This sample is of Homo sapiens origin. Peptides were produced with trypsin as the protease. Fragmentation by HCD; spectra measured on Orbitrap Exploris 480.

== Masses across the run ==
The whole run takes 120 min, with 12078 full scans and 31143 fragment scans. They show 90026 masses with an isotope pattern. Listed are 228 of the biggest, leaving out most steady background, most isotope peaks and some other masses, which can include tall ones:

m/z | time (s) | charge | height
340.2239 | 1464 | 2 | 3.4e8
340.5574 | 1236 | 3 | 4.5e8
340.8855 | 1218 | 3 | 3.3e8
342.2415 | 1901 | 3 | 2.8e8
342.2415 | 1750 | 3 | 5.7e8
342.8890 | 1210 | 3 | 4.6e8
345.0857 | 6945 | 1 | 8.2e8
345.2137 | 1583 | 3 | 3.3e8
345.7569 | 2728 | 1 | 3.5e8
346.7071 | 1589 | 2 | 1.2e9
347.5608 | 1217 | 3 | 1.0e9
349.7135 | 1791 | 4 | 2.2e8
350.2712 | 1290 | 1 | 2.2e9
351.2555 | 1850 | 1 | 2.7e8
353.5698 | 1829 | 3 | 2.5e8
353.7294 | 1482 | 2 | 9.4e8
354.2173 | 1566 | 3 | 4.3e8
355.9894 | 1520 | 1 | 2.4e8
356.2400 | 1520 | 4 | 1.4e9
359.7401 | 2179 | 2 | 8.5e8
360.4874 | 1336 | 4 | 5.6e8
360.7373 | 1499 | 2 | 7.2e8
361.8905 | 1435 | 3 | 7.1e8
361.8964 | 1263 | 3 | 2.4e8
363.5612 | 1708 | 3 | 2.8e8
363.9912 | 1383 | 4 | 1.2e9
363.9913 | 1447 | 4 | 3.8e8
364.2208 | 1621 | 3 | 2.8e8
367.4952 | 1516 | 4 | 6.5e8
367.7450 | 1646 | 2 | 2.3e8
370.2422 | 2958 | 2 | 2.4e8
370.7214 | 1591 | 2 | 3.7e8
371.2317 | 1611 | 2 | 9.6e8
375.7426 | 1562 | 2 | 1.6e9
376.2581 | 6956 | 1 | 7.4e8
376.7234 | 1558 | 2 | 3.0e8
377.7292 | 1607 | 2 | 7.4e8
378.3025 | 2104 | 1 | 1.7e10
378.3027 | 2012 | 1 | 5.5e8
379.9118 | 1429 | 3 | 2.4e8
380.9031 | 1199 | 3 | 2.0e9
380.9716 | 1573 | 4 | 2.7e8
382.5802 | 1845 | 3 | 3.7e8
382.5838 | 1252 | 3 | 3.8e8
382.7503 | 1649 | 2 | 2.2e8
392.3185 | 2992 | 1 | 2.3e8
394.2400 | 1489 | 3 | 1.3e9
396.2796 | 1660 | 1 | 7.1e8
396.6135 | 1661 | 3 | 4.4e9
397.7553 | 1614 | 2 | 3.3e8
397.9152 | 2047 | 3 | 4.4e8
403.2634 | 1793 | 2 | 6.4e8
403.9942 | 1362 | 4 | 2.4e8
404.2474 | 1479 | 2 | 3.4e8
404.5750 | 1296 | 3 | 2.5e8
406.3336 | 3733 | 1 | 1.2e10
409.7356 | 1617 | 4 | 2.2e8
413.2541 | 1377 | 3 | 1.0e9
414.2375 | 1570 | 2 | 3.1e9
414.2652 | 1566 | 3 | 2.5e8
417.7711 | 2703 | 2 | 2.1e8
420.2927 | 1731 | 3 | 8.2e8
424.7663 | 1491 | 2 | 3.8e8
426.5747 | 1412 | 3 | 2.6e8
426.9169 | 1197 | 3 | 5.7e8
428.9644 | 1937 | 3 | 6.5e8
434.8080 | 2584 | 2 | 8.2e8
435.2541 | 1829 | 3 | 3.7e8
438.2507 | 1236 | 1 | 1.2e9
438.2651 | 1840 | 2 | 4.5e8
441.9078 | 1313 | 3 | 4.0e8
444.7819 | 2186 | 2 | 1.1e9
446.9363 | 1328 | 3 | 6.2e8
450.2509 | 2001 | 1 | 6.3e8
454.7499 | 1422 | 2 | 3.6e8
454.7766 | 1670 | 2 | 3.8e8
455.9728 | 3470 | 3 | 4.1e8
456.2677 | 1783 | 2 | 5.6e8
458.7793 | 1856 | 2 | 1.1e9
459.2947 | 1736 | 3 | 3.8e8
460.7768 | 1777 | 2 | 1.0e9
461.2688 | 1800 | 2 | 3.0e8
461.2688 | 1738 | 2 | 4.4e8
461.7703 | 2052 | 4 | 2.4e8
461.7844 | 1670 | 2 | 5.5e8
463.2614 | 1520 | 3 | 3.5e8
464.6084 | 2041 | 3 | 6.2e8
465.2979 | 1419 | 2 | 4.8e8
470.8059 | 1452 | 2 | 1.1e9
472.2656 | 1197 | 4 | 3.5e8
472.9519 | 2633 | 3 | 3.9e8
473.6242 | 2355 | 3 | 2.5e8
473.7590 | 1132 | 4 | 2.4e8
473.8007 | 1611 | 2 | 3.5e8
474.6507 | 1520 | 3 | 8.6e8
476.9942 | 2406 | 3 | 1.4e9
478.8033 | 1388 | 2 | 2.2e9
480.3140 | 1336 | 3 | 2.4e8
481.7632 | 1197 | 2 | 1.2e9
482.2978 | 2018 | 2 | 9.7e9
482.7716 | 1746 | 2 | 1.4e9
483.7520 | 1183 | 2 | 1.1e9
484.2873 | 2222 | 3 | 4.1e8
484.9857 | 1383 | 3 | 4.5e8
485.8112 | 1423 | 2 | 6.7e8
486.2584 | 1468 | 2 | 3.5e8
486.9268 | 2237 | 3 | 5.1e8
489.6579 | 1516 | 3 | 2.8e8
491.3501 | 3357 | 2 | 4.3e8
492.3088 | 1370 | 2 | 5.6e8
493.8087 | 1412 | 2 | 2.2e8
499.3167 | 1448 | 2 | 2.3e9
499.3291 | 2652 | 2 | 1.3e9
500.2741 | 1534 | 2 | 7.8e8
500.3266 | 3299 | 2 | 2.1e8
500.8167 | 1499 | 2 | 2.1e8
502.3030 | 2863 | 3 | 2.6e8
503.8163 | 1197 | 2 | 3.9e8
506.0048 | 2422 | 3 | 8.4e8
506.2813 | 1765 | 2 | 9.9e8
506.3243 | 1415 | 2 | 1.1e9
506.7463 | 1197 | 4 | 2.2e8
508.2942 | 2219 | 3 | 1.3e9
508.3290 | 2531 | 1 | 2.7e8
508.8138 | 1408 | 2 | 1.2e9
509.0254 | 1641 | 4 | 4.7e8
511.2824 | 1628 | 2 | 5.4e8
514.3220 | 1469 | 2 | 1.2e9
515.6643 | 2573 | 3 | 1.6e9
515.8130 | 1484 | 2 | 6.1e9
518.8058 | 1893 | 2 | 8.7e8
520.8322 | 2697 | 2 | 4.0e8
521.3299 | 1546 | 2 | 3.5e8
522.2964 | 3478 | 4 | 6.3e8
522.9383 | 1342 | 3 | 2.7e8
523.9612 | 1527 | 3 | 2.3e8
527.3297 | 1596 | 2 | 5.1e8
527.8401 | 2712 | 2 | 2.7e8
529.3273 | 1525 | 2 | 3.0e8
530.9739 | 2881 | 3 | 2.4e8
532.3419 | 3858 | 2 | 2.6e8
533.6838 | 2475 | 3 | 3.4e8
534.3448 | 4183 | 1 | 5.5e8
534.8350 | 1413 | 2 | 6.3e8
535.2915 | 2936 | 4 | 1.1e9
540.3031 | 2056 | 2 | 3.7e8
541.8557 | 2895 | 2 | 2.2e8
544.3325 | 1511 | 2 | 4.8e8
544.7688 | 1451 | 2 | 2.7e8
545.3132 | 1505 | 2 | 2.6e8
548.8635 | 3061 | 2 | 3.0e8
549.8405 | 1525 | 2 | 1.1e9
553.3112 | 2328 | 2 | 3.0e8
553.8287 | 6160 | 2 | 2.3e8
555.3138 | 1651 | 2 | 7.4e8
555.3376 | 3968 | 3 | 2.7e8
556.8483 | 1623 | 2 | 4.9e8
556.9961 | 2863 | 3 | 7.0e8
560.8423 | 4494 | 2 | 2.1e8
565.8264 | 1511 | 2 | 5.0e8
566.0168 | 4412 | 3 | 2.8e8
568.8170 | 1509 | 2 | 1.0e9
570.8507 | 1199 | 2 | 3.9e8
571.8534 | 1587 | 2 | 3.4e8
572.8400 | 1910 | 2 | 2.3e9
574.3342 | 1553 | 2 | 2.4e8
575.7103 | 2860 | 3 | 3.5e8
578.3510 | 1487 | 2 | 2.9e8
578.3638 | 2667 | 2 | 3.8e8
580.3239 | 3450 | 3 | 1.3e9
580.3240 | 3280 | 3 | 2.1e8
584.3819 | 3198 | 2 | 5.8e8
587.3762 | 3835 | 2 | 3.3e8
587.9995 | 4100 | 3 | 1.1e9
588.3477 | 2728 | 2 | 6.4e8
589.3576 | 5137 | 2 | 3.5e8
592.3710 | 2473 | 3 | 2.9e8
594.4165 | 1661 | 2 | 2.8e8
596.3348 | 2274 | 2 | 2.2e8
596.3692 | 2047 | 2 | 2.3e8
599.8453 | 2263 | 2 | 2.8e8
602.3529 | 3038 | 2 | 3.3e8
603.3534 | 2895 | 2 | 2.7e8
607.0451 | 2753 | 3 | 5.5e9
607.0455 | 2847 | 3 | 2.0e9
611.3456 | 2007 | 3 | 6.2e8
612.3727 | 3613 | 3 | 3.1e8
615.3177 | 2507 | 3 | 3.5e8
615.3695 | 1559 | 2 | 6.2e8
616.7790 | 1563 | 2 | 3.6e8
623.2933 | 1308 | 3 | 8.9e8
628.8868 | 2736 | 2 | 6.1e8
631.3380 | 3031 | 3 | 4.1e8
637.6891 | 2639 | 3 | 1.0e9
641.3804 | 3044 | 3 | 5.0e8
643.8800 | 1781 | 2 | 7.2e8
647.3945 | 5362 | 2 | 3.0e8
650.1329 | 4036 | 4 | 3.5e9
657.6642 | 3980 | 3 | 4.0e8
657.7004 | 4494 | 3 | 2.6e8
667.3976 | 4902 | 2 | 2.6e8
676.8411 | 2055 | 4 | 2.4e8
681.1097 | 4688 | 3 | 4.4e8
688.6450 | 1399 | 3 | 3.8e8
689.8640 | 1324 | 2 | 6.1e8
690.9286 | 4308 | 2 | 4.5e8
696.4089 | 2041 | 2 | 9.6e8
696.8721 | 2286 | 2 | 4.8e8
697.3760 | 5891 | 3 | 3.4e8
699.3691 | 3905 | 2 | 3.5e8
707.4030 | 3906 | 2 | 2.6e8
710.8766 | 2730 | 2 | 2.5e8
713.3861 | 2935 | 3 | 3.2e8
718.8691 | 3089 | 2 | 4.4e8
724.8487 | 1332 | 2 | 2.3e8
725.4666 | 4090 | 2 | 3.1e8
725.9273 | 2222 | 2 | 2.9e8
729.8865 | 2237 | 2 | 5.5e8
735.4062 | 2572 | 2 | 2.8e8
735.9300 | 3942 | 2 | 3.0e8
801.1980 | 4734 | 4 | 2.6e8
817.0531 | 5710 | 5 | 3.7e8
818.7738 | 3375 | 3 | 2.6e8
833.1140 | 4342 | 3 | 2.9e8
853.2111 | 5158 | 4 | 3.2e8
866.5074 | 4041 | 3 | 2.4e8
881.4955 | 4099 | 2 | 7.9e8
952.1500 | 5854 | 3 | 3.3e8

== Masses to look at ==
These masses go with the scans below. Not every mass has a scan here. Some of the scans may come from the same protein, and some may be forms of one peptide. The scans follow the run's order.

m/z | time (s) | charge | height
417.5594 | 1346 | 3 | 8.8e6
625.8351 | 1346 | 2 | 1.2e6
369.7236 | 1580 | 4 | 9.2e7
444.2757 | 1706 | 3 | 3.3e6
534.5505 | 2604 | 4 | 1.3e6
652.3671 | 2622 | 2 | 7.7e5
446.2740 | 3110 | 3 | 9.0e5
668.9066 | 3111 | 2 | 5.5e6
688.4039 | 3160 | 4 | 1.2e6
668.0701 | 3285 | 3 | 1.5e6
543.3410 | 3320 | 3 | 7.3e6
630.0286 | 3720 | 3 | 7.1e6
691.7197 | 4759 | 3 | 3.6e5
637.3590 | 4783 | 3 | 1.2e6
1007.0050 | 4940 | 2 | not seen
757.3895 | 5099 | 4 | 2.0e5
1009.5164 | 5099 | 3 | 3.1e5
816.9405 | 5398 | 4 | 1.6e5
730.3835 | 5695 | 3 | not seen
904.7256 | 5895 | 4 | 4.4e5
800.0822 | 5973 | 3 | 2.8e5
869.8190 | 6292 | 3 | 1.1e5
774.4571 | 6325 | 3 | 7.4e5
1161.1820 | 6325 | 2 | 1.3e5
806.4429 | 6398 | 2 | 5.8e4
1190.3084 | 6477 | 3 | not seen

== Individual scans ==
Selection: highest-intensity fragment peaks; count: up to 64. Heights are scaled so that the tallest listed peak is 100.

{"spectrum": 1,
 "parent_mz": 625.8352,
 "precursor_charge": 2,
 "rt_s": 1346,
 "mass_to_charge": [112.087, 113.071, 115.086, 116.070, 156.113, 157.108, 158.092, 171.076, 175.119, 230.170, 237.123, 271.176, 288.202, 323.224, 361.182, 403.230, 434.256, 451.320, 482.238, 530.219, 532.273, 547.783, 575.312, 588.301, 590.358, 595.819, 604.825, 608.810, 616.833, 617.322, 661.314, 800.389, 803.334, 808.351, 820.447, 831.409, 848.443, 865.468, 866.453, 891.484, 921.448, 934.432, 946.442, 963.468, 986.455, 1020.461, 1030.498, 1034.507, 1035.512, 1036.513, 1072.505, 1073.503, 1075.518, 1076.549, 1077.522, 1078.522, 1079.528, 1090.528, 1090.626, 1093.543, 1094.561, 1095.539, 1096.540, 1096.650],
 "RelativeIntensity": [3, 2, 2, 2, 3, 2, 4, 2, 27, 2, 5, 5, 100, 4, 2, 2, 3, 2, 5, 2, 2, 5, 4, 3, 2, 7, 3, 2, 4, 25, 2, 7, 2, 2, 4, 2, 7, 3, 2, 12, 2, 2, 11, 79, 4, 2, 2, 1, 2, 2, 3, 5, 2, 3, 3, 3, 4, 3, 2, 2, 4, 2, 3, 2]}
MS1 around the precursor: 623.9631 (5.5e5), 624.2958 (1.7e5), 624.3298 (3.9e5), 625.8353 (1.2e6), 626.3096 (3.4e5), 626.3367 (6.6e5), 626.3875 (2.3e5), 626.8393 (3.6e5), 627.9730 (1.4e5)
Likeliest peptide: [+304.2071]-EREEDLR (prob. 98%)
Source protein: Ras-related GTP-binding protein A (RRAGA, Q7L523) (or a close relative)
Fragment ions:
ion	m/z
y2	288.202
b5	963.468
y1	175.119
p-NH3^2	617.322
b5-NH3	946.442
y6-NH3	800.389
b4	848.443
b5^2	482.238
y2-NH3	271.176
y1-NH3	158.092
p-H2O^2	616.833
a4	820.447
b6	1076.549
imm R-NH3	112.087
b1	434.256
int. REED	530.219
b2	590.358
y5	661.314
y4	532.273
y1-H2O	157.108
y3	403.230
b4-NH3	831.409

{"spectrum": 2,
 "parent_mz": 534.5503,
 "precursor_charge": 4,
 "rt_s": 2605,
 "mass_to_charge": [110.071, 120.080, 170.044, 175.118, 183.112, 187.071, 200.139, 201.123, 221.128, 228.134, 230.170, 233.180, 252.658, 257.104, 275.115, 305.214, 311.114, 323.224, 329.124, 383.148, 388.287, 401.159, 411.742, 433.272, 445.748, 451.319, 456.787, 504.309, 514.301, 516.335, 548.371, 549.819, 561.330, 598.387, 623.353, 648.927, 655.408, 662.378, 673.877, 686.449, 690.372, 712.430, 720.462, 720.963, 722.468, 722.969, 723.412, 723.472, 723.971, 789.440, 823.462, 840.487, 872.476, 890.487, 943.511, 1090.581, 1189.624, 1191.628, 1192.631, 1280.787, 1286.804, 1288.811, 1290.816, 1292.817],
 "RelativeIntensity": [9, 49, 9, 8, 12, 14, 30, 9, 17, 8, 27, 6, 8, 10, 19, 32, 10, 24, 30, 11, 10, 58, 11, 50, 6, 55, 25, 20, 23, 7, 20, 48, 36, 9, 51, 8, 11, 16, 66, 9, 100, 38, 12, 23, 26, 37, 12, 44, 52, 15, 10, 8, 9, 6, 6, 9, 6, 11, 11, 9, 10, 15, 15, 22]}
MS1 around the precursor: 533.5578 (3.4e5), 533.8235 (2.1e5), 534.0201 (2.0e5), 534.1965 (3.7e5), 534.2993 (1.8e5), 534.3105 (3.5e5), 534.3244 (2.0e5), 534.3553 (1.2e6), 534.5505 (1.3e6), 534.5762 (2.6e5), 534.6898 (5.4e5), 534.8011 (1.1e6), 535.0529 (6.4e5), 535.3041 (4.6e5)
Likeliest peptide: [+304.2071]-QAGEVTFADAHRPK[+304.2071] (prob. 99%)
Source protein: Serine/arginine-rich splicing factor 5 (SRSF5, Q13243)
Fragment ions:
ion	m/z
b4	690.372
y9^2	673.877
y1	451.319
y8^2	623.353
b1	433.272
imm F	120.080
y7^2	549.819
b3	561.330
tag ion	305.214
y5^2	456.787
y6^2	514.301
y2	548.371
b2	504.309
a4	662.378
b5	789.440
int. GE	187.071
y10^2	723.412
int. VT-H2O	183.112
imm H	110.071
int. VT	201.123
b6-H2O	872.476
b8-H2O	1090.581
b6	890.487

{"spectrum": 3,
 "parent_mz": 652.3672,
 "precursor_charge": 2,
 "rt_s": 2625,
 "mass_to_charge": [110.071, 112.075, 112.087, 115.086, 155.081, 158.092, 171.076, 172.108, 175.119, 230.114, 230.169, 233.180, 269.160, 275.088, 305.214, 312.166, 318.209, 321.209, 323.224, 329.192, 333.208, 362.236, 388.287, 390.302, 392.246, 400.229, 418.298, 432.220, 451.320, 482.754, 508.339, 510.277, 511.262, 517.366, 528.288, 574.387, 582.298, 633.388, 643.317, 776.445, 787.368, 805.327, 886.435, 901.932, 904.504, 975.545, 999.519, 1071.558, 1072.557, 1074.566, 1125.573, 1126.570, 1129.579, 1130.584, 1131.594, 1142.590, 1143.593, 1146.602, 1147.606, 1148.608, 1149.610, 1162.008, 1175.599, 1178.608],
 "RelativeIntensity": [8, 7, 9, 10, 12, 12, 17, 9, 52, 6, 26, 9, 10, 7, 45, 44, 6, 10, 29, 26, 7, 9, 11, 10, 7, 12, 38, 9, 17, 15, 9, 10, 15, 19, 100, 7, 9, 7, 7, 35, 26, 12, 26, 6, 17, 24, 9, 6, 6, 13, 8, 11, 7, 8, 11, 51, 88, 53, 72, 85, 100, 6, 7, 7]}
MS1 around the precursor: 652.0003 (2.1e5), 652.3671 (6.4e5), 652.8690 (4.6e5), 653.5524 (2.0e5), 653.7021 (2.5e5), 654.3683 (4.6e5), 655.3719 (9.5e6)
Likeliest peptide: [+304.2071]-LVGSDQAPGR (prob. 99%)
Source protein: Rab-like protein 6 (RABL6, Q3YEC7)
Fragment ions:
ion	m/z
y5	528.288
y1	175.119
tag ion	305.214
y3-NH3	312.166
b1	418.298
b5	776.445
y9	886.435
y8	787.368
y3	329.192
b7	975.545
b2	517.366
b6	904.504
y5-NH3	511.262
y4	400.229
y1-NH3	158.092
a1	390.302
imm R-NH3	112.087
b3	574.387
y6	643.317

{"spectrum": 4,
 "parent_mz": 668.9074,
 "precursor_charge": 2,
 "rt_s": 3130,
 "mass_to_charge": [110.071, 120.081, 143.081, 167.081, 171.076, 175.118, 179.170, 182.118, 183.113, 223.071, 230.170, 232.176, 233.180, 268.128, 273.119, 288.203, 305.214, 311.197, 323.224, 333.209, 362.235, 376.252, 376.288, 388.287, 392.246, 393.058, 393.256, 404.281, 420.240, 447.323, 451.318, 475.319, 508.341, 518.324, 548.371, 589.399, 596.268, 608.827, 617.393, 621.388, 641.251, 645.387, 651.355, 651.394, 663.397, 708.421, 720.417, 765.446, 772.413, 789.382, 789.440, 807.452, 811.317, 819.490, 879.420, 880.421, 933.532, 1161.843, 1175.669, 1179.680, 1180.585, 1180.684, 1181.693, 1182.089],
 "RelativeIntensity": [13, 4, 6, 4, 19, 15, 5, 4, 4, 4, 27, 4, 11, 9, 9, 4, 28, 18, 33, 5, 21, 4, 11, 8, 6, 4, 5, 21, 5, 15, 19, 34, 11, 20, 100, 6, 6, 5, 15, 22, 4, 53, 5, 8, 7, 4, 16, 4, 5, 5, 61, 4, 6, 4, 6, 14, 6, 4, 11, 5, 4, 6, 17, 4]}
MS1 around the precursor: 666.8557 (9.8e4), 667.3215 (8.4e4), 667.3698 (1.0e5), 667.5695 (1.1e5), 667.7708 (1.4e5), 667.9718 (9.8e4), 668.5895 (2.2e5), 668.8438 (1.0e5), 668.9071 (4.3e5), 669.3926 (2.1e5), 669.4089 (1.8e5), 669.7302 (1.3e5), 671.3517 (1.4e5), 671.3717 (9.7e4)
Likeliest peptide: [+304.2071]-VNVGDPK[+304.2071] (prob. 99%)
Source protein: Complement C2 (C2, P06681)
Fragment ions:
ion	m/z
y2	548.371
b5	789.440
y3-H2O	645.387
tag ion	305.214
b1	404.281
b2	518.324
y1	451.318
y4	720.417
b3	617.393
a1	376.288
y3	663.397
y6	933.532
a3	589.399
b5-NH3	772.413
y5	819.490

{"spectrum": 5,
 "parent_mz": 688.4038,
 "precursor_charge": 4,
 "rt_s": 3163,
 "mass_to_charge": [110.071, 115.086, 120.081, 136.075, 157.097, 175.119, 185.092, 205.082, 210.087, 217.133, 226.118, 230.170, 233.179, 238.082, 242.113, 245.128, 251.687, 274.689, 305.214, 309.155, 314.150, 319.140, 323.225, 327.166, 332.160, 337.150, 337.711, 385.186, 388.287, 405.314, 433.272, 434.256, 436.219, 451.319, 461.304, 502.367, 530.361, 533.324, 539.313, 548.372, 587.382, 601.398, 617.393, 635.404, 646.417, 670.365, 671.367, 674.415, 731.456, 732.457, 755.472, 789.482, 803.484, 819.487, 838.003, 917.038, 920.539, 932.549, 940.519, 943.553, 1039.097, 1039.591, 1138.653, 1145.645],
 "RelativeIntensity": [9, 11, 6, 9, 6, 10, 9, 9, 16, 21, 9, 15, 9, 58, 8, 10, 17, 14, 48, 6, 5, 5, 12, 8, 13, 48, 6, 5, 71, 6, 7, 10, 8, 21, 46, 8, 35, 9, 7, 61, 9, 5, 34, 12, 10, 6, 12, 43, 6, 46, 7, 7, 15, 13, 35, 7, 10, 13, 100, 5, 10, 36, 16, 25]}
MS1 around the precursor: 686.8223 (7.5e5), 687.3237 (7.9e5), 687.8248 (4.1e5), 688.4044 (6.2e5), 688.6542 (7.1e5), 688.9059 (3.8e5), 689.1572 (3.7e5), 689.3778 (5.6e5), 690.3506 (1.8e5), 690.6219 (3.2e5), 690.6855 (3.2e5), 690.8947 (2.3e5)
Likeliest peptide: SGPK[+304.2071]PFSAPK[+304.2071]PQTSPSPK[+304.2071] (prob. 99%)
Source protein: Adenylyl cyclase-associated protein 1 (CAP1, Q01518)
Fragment ions:
ion	m/z
y2	548.372
tag ion	305.214
y4	732.457
b4	674.415
y10^2	838.003
y2-H2O	530.361
y3-H2O	617.393
y8	1145.645
y1	451.319
b10^2	803.484
y2^2	274.689
y5	819.487
int. PK[+304.2071]PFSA	932.549
int. PFS	332.160
y3	635.404
y6	920.539
y14^2	1039.097
a4	646.417
int. GPK[+304.2071]	587.382
int. PQT	327.166
b3	242.113
int. PK[+304.2071]PQ	755.472
y9^2	789.482
y12^2	917.038
imm F	120.081
b4^2	337.711
int. PQT-H2O	309.155
int. PK[+304.2071]PQTS	943.553
int. APK[+304.2071]	601.398
int. PFS-H2O	314.150

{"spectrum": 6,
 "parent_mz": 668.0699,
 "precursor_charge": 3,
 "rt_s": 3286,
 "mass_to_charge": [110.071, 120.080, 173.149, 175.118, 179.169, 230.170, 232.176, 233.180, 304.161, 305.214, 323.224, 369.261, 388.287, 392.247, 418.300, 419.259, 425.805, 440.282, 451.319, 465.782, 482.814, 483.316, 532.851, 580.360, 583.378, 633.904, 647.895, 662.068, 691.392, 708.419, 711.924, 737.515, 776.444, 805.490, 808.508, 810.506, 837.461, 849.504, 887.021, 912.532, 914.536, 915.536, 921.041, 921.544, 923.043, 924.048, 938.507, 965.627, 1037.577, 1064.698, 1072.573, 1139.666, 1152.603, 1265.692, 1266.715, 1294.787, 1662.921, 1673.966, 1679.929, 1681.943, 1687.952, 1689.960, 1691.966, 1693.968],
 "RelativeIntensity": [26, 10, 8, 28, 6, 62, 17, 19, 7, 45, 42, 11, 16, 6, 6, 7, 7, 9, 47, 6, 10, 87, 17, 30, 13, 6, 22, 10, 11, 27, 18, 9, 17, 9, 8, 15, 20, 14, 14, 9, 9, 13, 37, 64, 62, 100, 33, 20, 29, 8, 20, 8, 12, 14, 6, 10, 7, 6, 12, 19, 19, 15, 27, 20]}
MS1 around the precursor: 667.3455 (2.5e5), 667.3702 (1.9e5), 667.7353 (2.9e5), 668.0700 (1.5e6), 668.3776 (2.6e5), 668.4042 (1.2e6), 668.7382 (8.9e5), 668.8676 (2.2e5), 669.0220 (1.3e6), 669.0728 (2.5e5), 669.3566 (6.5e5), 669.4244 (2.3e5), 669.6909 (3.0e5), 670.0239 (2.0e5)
Likeliest peptide: [+304.2071]-K[+304.2071]LN[+0.9840]VTEQEK[+304.2071] (prob. 99%)
Source protein: Alpha-enolase (ENO1, P06733)
Fragment ions:
ion	m/z
b3^2	483.316
y1	451.319
tag ion	305.214
y5	938.507
y2	580.360
y6	1037.577
y3	708.419
b6^2	647.895
y4	837.461
b3	965.627
b7^2	711.924
b8^2	776.444
b4^2	532.851
y8	1265.692
b5^2	583.378
y7	1152.603
y3-NH3	691.392
b1^2	369.261
b6	1294.787
p-H2O^3	662.068
b1	737.515
b4	1064.698
b2^2	425.805

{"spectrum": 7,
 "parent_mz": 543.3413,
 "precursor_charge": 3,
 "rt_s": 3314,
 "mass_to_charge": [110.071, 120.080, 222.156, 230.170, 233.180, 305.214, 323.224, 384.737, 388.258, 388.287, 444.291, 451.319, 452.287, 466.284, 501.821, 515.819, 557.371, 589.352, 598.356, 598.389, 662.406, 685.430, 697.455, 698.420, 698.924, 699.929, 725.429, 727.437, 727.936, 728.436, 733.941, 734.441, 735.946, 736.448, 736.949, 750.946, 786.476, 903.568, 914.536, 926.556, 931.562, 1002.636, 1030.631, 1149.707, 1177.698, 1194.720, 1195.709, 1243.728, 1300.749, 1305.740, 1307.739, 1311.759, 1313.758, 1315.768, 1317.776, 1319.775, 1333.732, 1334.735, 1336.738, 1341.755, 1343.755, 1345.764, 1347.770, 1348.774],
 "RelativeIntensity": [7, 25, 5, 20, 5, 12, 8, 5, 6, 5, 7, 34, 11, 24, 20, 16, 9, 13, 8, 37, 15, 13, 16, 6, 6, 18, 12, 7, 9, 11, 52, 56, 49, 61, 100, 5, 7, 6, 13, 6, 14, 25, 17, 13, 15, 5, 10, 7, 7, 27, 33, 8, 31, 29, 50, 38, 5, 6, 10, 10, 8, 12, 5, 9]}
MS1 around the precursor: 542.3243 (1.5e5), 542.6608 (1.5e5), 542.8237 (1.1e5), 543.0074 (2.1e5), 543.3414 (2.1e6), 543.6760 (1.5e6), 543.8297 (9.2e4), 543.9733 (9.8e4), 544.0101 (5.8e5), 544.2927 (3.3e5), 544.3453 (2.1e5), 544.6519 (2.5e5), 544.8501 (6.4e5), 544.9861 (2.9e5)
Likeliest peptide: [+304.2071]-RLQTQVFK[+304.2071] (prob. 98%)
Source protein: Small ribosomal subunit protein uS4 (RPS9, P46781)
Fragment ions:
ion	m/z
y2	598.389
y1	451.319
a6	1002.636
imm F	120.080
b5^2	466.284
b6	1030.631
b6^2	515.819
y3	697.455
b7	1177.698
b5	931.562
a7	1149.707
b3-NH3	685.430
b7^2	589.352
b5-NH3	914.536
tag ion	305.214
b2-NH3	557.371
b4-NH3	786.476
y5	926.556
a5	903.568

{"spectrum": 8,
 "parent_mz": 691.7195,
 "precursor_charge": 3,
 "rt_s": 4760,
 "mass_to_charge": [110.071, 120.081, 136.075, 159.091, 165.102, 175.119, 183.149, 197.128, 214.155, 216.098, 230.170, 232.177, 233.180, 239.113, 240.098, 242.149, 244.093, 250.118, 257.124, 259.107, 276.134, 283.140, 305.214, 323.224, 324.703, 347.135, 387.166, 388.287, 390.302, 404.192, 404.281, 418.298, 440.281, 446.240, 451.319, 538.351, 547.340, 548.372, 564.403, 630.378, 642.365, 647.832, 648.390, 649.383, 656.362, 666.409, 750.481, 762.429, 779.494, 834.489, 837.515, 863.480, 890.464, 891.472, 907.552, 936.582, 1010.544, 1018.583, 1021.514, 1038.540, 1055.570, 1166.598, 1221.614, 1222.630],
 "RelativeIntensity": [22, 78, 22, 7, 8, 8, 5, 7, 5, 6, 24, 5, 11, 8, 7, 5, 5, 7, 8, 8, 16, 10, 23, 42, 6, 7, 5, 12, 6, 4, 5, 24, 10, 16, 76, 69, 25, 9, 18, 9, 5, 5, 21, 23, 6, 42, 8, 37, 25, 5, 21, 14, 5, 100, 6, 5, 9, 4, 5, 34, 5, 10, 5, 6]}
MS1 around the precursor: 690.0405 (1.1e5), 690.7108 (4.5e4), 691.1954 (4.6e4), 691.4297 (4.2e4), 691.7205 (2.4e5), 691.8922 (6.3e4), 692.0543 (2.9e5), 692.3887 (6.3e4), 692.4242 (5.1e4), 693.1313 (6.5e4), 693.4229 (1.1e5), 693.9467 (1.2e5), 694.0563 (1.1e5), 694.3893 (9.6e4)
Likeliest peptide: [+304.2071]-LETNEFQQLQSK[+304.2071] (prob. 99%)
Source protein: Inhibitor of nuclear factor kappa-B kinase-interacting protein (IKBIP, Q70UQ0)
Fragment ions:
ion	m/z
b5	891.472
imm F	120.081
y1	451.319
y2	538.351
y3	666.409
b4	762.429
b6	1038.540
b2	547.340
y4	779.494
b1	418.298
tag ion	305.214
y3-NH3	649.383
b3	648.390
int. FQ	276.134
a5	863.480
b7	1166.598
b3-H2O	630.378
a6	1010.544
int. QQ	257.124
int. TN	216.098
y8^2	656.362
y5	907.552
y3-H2O^2	324.703
a1	390.302
int. QL	242.149
int. NE	244.093
b6-NH3	1021.514
int. QL-CO	214.155
y6-NH3	1018.583
int. FQQ	404.192

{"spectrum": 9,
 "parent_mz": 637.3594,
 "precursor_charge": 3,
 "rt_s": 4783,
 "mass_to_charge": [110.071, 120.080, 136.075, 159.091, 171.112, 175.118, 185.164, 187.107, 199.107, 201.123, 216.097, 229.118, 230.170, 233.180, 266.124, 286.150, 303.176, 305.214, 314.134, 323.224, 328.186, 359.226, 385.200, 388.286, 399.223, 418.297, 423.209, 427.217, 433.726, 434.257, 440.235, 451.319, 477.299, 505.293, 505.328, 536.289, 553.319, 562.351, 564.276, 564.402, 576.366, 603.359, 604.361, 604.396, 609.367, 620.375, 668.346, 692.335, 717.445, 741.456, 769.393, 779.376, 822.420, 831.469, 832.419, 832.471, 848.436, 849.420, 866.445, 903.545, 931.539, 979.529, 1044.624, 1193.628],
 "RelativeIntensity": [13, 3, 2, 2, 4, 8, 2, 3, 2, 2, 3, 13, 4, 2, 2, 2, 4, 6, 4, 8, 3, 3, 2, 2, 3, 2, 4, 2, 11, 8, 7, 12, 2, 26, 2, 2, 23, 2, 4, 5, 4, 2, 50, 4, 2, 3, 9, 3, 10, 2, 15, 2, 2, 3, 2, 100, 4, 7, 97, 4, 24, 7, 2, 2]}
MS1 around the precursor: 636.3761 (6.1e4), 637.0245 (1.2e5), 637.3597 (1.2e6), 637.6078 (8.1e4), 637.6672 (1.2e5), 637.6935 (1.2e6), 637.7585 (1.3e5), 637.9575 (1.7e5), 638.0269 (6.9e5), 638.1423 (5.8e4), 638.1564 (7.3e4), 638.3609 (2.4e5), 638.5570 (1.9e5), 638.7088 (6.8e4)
Likeliest peptide: [+304.2071]-EAVLDVIPTDIHQR (prob. 99%)
Source protein: Fructose-1,6-bisphosphatase 1 (FBP1, P09467)
Fragment ions:
ion	m/z
b5	832.471
y7	866.445
b3	604.361
b2	505.293
b6	931.539
y4	553.319
y6	769.393
int. LD	229.118
imm H	110.071
y7^2	433.726
b4	717.445
y5	668.346
b1	434.257
y1	175.118
y7-NH3	849.420
y8	979.529
y3	440.235
tag ion	305.214
y7-H2O	848.436
int. PTD	314.134
y2	303.176
int. AV	171.112
y3-NH3	423.209
a3	576.366
int. PTDIH	564.276
a6	903.545
int. PTDIHQ	692.335
int. VLD	328.186
int. AVLD	399.223
y4-NH3	536.289
b7	1044.624
int. PT	199.107
y10	1193.628
int. IPTD	427.217
y2-NH3	286.150
int. LD-CO	201.123
a2	477.299
y6^2	385.200
int. HQ	266.124

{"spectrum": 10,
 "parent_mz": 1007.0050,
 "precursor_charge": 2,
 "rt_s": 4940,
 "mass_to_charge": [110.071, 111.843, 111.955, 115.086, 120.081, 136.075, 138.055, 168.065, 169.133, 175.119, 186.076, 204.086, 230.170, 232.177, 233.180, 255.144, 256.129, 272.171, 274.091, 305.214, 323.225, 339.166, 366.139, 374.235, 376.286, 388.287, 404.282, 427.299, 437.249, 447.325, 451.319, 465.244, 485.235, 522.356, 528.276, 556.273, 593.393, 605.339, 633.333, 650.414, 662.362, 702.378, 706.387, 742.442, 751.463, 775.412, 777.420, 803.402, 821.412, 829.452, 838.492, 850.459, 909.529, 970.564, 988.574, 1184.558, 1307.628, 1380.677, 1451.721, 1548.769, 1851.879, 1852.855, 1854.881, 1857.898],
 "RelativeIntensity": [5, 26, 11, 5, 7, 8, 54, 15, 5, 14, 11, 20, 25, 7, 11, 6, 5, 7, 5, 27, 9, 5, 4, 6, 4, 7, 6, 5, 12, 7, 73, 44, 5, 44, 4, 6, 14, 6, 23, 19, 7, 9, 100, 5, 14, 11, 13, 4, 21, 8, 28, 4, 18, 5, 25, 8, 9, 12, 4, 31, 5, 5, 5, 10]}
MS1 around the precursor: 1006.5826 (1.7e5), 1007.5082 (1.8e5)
Likeliest peptide: [+304.2071]-C[+57.0215]PAPVSFEN[+0.9840]GIYTPR (prob. 99%)
Source protein: Complement C2 (C2, P06681)
Fragment ions:
ion	m/z
y6	706.387
b1	465.244
y14	1548.769
tag ion	305.214
b3	633.333
y7	821.412
y1	175.119
y12	1380.677
a1	437.249
b9	1307.628
y10	1184.558
imm Y	136.075
b5	829.452
imm F	120.081
y2	272.171
y2-NH3	255.144
a3	605.339
y7-H2O	803.402
y13	1451.721

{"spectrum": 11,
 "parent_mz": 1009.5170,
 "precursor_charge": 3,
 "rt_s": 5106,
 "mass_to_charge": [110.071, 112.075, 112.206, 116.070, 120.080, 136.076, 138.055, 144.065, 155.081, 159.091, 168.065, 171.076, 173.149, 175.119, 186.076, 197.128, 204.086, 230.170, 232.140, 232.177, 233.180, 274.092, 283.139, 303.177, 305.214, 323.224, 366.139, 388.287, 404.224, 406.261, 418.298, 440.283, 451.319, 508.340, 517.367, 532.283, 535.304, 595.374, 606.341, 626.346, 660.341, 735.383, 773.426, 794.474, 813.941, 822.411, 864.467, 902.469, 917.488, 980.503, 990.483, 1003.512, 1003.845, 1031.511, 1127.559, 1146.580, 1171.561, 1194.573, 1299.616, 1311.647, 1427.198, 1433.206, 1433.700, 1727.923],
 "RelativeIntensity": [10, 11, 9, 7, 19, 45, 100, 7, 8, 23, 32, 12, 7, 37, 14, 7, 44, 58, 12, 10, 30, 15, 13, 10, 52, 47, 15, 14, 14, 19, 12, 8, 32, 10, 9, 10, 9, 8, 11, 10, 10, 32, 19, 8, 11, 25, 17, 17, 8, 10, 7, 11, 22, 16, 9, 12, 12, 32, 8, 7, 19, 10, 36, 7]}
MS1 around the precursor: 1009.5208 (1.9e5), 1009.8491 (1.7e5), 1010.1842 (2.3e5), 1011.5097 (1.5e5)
Likeliest peptide: [+304.2071]-TEAESWYQTK[+304.2071]YEELQQTAGR (prob. 99%)
Source protein: Keratin, type II cytoskeletal 5 (KRT5, P13647) (or a close relative), a common contaminant
Fragment ions:
ion	m/z
tag ion	305.214
imm Y	136.076
y1	175.119
b4	735.383
y10	1194.573
b5	822.411
imm W	159.091
p-NH3^3	1003.845
y7	773.426
b1	406.261
y8	902.469
y12^2	864.467
y9	1031.511
y4	404.224
y2	232.140
b7	1171.561
y16^2	1146.580
b3	606.341
y11^2	813.941
p-H2O^3	1003.512
y5	532.283
y3	303.177
y6	660.341
b13^2	1127.559
b2	535.304
b8	1299.616
y12	1727.923
b6-H2O	990.483

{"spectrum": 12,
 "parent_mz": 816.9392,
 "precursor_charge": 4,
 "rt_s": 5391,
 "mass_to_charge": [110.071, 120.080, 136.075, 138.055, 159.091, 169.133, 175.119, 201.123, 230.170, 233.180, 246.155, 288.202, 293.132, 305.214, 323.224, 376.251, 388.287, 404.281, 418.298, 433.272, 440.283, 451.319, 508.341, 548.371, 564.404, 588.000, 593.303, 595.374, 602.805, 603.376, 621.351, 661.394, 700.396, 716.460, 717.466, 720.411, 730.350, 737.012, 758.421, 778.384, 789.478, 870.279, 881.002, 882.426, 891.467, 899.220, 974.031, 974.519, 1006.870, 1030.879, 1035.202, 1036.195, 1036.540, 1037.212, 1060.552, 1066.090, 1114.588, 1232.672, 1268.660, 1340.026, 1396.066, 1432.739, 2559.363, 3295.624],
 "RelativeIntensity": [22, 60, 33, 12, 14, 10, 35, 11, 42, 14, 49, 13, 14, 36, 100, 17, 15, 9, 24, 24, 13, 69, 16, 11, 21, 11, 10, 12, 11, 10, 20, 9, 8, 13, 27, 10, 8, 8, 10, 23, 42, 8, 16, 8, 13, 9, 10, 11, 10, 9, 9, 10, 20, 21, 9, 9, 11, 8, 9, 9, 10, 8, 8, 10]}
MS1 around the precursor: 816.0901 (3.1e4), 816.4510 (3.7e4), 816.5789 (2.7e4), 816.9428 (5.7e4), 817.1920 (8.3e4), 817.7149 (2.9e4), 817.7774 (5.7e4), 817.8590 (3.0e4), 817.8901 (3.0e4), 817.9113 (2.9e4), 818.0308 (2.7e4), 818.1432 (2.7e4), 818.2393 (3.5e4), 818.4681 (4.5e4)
Likeliest peptide: [+304.2071]-QC[+57.0215]ANLQNAIADAEQRGELALK[+304.2071]DAR picked at isotope +1 (prob. 90%)
Source protein: Keratin, type II cytoskeletal 5 (KRT5, P13647) (or a close relative), a common contaminant
Fragment ions:
ion	m/z
y2	246.155
tag ion	305.214
y1	175.119
b1	433.272
b4	778.384
y13^2	881.002
b5	891.467
b22^3	1006.870
b2	593.303
y15^2	974.031
y17^2	1066.090

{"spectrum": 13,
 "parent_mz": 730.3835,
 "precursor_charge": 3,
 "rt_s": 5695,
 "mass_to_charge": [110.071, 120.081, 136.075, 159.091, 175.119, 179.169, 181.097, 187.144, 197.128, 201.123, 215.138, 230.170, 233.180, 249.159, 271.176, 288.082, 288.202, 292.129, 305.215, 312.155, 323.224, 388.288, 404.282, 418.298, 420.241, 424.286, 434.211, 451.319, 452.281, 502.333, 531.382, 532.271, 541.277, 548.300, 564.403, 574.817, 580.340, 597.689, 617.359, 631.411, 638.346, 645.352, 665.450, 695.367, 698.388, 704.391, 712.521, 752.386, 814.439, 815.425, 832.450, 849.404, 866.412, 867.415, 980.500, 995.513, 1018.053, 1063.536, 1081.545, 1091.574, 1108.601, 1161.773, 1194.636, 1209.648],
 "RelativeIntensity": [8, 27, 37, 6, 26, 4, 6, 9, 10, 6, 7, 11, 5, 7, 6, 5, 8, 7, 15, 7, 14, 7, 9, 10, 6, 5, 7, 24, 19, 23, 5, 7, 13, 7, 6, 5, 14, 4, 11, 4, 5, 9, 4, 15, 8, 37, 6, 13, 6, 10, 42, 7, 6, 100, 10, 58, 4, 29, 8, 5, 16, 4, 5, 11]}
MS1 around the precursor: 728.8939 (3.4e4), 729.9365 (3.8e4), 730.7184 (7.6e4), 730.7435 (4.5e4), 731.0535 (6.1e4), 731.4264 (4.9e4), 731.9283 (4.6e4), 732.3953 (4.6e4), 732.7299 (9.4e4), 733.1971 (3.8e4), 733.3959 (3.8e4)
Likeliest peptide: [+304.2071]-FQDGDLTLYQSN[+0.9840]TILR (prob. 99%)
Source protein: Glutathione S-transferase P (GSTP1, P09211)
Fragment ions:
ion	m/z
b5	867.415
y8	995.513
y7	832.450
y6	704.391
imm Y	136.075
b7-H2O	1063.536
imm F	120.081
y1	175.119
y4	502.333
b1	452.281
y9	1108.601
tag ion	305.215
b3	695.367
b2	580.340
b4	752.386
y5	617.359
y10	1209.648
y7-NH3	815.425
b6	980.500
int. LT-H2O	197.128
int. LT-CO	187.144
y2	288.202
b7	1081.545
int. LT	215.138
int. YQ	292.129
b5-H2O	849.404
y7-H2O	814.439
y2-NH3	271.176
a1	424.286
int. DGD	288.082
b8	1194.636
y9-NH3	1091.574

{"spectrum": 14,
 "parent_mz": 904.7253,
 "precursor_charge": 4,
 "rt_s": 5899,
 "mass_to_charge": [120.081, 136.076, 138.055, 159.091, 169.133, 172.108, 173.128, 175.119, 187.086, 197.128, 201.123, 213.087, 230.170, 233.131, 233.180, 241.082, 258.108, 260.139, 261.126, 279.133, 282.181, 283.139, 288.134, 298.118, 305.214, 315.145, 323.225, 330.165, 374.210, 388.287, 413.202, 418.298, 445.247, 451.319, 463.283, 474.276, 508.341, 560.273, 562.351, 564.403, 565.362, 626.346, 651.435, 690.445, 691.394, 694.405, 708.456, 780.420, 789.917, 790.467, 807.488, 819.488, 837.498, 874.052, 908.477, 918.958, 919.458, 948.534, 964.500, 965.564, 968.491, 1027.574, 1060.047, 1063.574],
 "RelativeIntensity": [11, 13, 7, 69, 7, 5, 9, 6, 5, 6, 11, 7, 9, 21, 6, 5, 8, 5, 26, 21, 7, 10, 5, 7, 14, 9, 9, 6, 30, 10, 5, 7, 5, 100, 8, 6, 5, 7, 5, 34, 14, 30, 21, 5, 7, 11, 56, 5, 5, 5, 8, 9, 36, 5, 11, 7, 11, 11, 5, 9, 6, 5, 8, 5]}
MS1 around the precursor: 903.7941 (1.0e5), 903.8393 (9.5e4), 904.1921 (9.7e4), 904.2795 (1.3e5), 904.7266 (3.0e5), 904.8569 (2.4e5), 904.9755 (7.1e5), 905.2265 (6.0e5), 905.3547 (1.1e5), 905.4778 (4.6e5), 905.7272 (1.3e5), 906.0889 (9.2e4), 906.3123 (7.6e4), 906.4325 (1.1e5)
Likeliest peptide: M[+15.9949]LLADQGQSWK[+304.2071]EEVVTVETWQEGSLK[+304.2071] (prob. 99%)
Source protein: Glutathione S-transferase P (GSTP1, P09211)
Fragment ions:
ion	m/z
y1	451.319
imm W	159.091
y4	708.456
y5	837.498
y2	564.403
b3	374.210
b2	261.126
a2	233.131
y3	651.435
tag ion	305.214
b13^2 iso1	919.458
int. VT	201.123
y6-NH3	948.534
y6	965.564
y5-H2O	819.488
int. VT-CO	173.128
int. WQ	315.145
b16-NH3^2	1060.047
int. QE	258.108
b13^2	918.958
int. K[+304.2071]EE	691.394
b5	560.273
y6-H2O^2	474.276
int. TVE	330.165
b14^2	968.491
b2-CH4SO	197.128
int. TW-CO	260.139
int. TW	288.134
int. K[+304.2071]E	562.351
int. K[+304.2071]EEV	790.467
b4	445.247
y4-H2O	690.445
b11^2	789.917

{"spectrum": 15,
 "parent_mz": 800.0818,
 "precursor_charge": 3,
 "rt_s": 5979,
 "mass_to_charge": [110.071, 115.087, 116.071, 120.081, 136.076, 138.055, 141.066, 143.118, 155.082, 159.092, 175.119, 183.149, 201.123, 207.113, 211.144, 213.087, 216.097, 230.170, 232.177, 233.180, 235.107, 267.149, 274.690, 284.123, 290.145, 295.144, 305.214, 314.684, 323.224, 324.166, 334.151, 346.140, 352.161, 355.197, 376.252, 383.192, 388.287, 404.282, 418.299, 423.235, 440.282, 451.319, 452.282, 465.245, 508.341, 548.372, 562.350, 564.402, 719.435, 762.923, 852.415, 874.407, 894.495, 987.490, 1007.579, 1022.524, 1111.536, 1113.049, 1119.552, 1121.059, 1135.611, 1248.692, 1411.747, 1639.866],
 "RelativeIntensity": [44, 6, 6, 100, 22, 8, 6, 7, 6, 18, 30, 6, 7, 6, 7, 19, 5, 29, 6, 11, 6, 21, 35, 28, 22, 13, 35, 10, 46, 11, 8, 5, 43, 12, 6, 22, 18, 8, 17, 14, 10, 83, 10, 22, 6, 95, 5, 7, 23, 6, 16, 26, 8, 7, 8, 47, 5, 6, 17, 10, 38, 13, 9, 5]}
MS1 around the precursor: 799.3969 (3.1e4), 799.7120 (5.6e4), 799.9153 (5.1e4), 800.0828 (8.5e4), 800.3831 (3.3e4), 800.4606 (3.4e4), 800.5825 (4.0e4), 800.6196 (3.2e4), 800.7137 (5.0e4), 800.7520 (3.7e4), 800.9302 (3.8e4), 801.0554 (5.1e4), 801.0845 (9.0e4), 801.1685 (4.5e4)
Likeliest peptide: [+304.2071]-FC[+57.0215]FDLFQEIGK[+304.2071]DDR (prob. 99%)
Source protein: Serpin B12 (SERPINB12, Q96P63)
Fragment ions:
ion	m/z
imm F	120.081
tag ion	305.214
y1	175.119
b4	874.407
y2	290.145
b1	452.282
y9	1411.747
y5	894.495
y6	1007.579
b5	987.490
y10^2	762.923
y11	1639.866

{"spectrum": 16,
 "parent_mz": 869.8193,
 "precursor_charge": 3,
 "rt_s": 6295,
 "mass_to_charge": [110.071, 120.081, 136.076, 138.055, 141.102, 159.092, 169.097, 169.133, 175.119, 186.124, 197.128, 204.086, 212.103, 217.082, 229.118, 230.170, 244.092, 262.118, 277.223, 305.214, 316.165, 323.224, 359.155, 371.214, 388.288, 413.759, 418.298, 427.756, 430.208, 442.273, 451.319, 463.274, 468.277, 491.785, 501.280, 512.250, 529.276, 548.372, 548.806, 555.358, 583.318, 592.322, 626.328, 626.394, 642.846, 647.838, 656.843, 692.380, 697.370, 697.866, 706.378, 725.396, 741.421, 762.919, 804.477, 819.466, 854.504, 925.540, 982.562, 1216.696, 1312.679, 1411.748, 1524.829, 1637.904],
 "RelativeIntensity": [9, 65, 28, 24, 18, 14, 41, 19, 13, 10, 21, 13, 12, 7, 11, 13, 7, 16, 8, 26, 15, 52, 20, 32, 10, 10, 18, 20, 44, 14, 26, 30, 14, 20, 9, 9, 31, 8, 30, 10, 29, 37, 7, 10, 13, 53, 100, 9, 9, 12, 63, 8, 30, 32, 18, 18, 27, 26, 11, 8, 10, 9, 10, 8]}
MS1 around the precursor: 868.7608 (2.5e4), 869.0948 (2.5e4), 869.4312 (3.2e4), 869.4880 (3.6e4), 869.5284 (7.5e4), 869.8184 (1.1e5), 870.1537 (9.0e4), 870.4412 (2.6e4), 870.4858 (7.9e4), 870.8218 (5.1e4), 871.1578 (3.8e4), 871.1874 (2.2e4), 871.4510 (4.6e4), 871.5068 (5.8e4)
Likeliest peptide: [+304.2071]-HIADLAGNSEVILPVPAFNVIN (prob. 99%)
Source protein: Alpha-enolase (ENO1, P06733)
Fragment ions:
ion	m/z
b10^2	656.843
imm F	120.081
b11^2	706.378
b10-H2O^2	647.838
int. PAFN	430.208
int. PA	169.097
b9^2	592.322
b4^2	371.214
b12^2	762.919
int. PAFNV	529.276
b4	741.421
b8^2	548.806
b6^2	463.274
b9-H2O^2	583.318
b5	854.504
b6	925.540
tag ion	305.214
int. PV	197.128
b7^2	491.785
b5^2	427.756
int. PV-CO	169.133
b13^2	819.466
int. PA-CO	141.102
int. FN	262.118
int. PAF	316.165
b1	442.273
b11-NH3^2	697.866
y2-NH3	229.118
b7	982.562
b12	1524.829
b3	626.394
b2	555.358
b10	1312.679
b11-H2O^2	697.370
b11	1411.748
imm H	110.071
b13	1637.904
int. SE	217.082
int. PVPAFN	626.328

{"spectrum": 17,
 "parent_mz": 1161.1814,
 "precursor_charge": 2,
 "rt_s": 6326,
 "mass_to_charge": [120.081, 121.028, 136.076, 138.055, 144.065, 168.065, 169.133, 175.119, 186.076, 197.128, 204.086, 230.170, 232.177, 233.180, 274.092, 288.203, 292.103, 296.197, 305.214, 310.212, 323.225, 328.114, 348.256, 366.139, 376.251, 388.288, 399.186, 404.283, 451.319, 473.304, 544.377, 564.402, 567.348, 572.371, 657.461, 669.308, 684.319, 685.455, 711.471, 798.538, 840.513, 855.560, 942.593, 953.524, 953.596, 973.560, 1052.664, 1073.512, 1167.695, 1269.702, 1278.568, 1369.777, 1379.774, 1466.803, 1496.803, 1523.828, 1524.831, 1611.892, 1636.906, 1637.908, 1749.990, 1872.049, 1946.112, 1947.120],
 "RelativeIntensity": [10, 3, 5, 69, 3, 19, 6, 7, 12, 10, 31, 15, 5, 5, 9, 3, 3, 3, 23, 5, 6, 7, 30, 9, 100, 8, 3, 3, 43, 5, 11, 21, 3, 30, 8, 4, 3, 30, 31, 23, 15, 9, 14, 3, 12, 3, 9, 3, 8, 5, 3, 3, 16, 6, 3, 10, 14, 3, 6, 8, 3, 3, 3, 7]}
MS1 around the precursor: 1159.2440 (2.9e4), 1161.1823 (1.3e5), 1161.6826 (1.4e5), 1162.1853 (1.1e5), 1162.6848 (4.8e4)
Likeliest peptide: [+304.2071]-APVILGSPDDVLEFLK[+304.2071] (prob. 99%)
Source protein: Fructose-1,6-bisphosphatase 1 (FBP1, P09467)
Fragment ions:
ion	m/z
b1	376.251
y1	451.319
y3	711.471
b4	685.455
b3	572.371
a1	348.256
b5	798.538
tag ion	305.214
y2	564.402
y9	1379.774
y4	840.513
b7	942.593
y11 iso1	1524.831
y5	953.596
a3	544.377
y11	1523.828
int. PV	197.128
imm F	120.081
y6	1052.664
b6	855.560
y7	1167.695
y12 iso1	1637.908
a4	657.461
int. PDD	328.114
y15 iso1	1947.120
y10	1466.803
int. PV-CO	169.133
y12	1636.906
int. PVI	310.212
b10	1269.702
b2	473.304
int. PDDVLE	669.308
y15^2	973.560
y13	1749.990
y15	1946.112
int. PVILGS	567.348

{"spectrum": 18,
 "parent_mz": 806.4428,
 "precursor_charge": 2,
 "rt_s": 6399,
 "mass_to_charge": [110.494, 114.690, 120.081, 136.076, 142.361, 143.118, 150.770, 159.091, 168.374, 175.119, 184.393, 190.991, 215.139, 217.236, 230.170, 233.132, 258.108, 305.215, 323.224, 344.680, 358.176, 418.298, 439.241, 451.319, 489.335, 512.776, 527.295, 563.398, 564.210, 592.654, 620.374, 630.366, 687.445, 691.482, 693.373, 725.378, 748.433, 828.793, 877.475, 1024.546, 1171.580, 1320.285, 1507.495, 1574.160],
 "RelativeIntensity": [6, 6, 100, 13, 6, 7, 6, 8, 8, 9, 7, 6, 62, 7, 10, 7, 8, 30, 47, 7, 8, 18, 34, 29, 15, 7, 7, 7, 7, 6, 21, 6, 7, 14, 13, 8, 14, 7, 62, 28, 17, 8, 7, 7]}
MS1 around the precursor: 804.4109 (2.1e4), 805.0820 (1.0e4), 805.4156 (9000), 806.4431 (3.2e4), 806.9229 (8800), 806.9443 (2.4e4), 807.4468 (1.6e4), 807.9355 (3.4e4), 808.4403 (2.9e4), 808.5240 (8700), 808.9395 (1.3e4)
Likeliest peptide: [+304.2071]-LAMQEFM[+15.9949]ILPV (prob. 99%)
Source protein: Alpha-enolase (ENO1, P06733) (or a close relative)
Fragment ions:
ion	m/z
imm F	120.081
b5	877.475
y2	215.139
tag ion	305.215
b6	1024.546
b3	620.374
b1	418.298
b7	1171.580
b2	489.335
b4	748.433
int. QE	258.108

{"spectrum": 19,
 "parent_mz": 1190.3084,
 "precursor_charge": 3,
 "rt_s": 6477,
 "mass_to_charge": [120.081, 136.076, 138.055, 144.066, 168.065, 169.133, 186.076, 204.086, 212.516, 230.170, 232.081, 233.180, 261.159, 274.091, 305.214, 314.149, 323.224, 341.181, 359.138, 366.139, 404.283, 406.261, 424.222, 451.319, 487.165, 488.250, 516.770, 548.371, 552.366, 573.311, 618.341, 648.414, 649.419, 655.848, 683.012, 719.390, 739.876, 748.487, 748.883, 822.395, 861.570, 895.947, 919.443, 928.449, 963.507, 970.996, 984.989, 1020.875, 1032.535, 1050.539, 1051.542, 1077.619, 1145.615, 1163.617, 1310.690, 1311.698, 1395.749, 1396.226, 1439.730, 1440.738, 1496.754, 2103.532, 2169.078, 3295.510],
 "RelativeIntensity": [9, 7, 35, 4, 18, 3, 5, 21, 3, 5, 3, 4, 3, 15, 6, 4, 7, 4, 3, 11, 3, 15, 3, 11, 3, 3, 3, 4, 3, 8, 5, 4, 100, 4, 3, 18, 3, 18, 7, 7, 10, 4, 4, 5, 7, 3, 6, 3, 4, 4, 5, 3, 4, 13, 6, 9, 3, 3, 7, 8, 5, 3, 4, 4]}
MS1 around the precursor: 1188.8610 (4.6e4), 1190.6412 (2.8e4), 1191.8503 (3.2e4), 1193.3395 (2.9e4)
Likeliest peptide: [+304.2071]-TPDTPFSLFEGM[+15.9949]AGTIYFLADLLVPTK[+304.2071] (prob. 99%)
Source protein: Glutathione S-transferase LANCL1 (LANCL1, O43813)
Fragment ions:
ion	m/z
y3	649.419
b4	719.390
y4	748.487
b1	406.261
b8	1163.617
y1	451.319
y5	861.570
imm F	120.081
b10 iso1	1440.738
b6	963.507
b10	1439.730
imm Y	136.076
tag ion	305.214
b9	1310.690
b3	618.341
b7 iso1	1051.542
b11	1496.754
b7	1050.539
b8-H2O	1145.615
b7-H2O	1032.535
y2	552.366
int. IYF	424.222
int. LF	261.159

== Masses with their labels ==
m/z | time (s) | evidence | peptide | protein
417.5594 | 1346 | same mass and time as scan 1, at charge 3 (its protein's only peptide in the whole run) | [+304.2071]-EREEDLR | RRAGA (or a close relative) (rests on one peptide)
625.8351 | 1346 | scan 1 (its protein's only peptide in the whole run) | [+304.2071]-EREEDLR | RRAGA (or a close relative) (rests on one peptide)
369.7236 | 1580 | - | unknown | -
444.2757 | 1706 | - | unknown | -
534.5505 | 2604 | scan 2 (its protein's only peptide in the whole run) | [+304.2071]-QAGEVTFADAHRPK[+304.2071] | SRSF5 (rests on one peptide)
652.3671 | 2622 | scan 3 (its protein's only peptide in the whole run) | [+304.2071]-LVGSDQAPGR | RABL6 (rests on one peptide)
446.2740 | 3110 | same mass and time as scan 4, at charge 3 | [+304.2071]-VNVGDPK[+304.2071] | C2
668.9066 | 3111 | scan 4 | [+304.2071]-VNVGDPK[+304.2071] | C2
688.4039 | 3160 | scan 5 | SGPK[+304.2071]PFSAPK[+304.2071]PQTSPSPK[+304.2071] | CAP1
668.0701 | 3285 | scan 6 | [+304.2071]-K[+304.2071]LN[+0.9840]VTEQEK[+304.2071] | ENO1
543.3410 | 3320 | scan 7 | [+304.2071]-RLQTQVFK[+304.2071] | RPS9
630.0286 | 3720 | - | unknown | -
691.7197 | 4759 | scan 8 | [+304.2071]-LETNEFQQLQSK[+304.2071] | IKBIP
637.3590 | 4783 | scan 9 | [+304.2071]-EAVLDVIPTDIHQR | FBP1
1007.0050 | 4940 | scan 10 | [+304.2071]-C[+57.0215]PAPVSFEN[+0.9840]GIYTPR | C2
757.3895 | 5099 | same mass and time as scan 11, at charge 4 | [+304.2071]-TEAESWYQTK[+304.2071]YEELQQTAGR | KRT5 (or a close relative), a contaminant
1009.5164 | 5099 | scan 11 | [+304.2071]-TEAESWYQTK[+304.2071]YEELQQTAGR | KRT5 (or a close relative), a contaminant
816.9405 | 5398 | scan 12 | [+304.2071]-QC[+57.0215]ANLQNAIADAEQRGELALK[+304.2071]DAR picked at isotope +1 | KRT5 (or a close relative), a contaminant
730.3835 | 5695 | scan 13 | [+304.2071]-FQDGDLTLYQSN[+0.9840]TILR | GSTP1
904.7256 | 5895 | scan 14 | M[+15.9949]LLADQGQSWK[+304.2071]EEVVTVETWQEGSLK[+304.2071] | GSTP1
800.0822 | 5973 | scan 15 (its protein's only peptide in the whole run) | [+304.2071]-FC[+57.0215]FDLFQEIGK[+304.2071]DDR | SERPINB12 (rests on one peptide)
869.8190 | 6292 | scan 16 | [+304.2071]-HIADLAGNSEVILPVPAFNVIN | ENO1
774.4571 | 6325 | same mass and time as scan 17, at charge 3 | [+304.2071]-APVILGSPDDVLEFLK[+304.2071] | FBP1
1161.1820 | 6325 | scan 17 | [+304.2071]-APVILGSPDDVLEFLK[+304.2071] | FBP1
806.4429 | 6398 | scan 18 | [+304.2071]-LAMQEFM[+15.9949]ILPV | ENO1 (or a close relative)
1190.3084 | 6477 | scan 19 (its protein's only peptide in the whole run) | [+304.2071]-TPDTPFSLFEGM[+15.9949]AGTIYFLADLLVPTK[+304.2071] | LANCL1 (rests on one peptide)

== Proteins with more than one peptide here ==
- Scans 4 and 10: 2 peptides of Complement C2 (C2, P06681). These scans cover residues 89-103 and 520-526 of its 752 residues.
- Scans 6, 16 and 18: 3 peptides of Alpha-enolase (ENO1, P06733). These scans cover residues 81-89, 133-154 and 163-173 of its 434 residues. 1 of the peptides could also come from a close relative.
- Scans 9 and 17: 2 peptides of Fructose-1,6-bisphosphatase 1 (FBP1, P09467). These scans cover residues 301-330 of its 338 residues.
- Scans 11 and 12: 2 peptides of Keratin, type II cytoskeletal 5 (KRT5, P13647), a common contaminant. These scans cover residues 355-374 and 406-429 of its 590 residues.
- Scans 13 and 14: 2 peptides of Glutathione S-transferase P (GSTP1, P09211). These scans cover residues 20-45 and 56-71 of its 210 residues.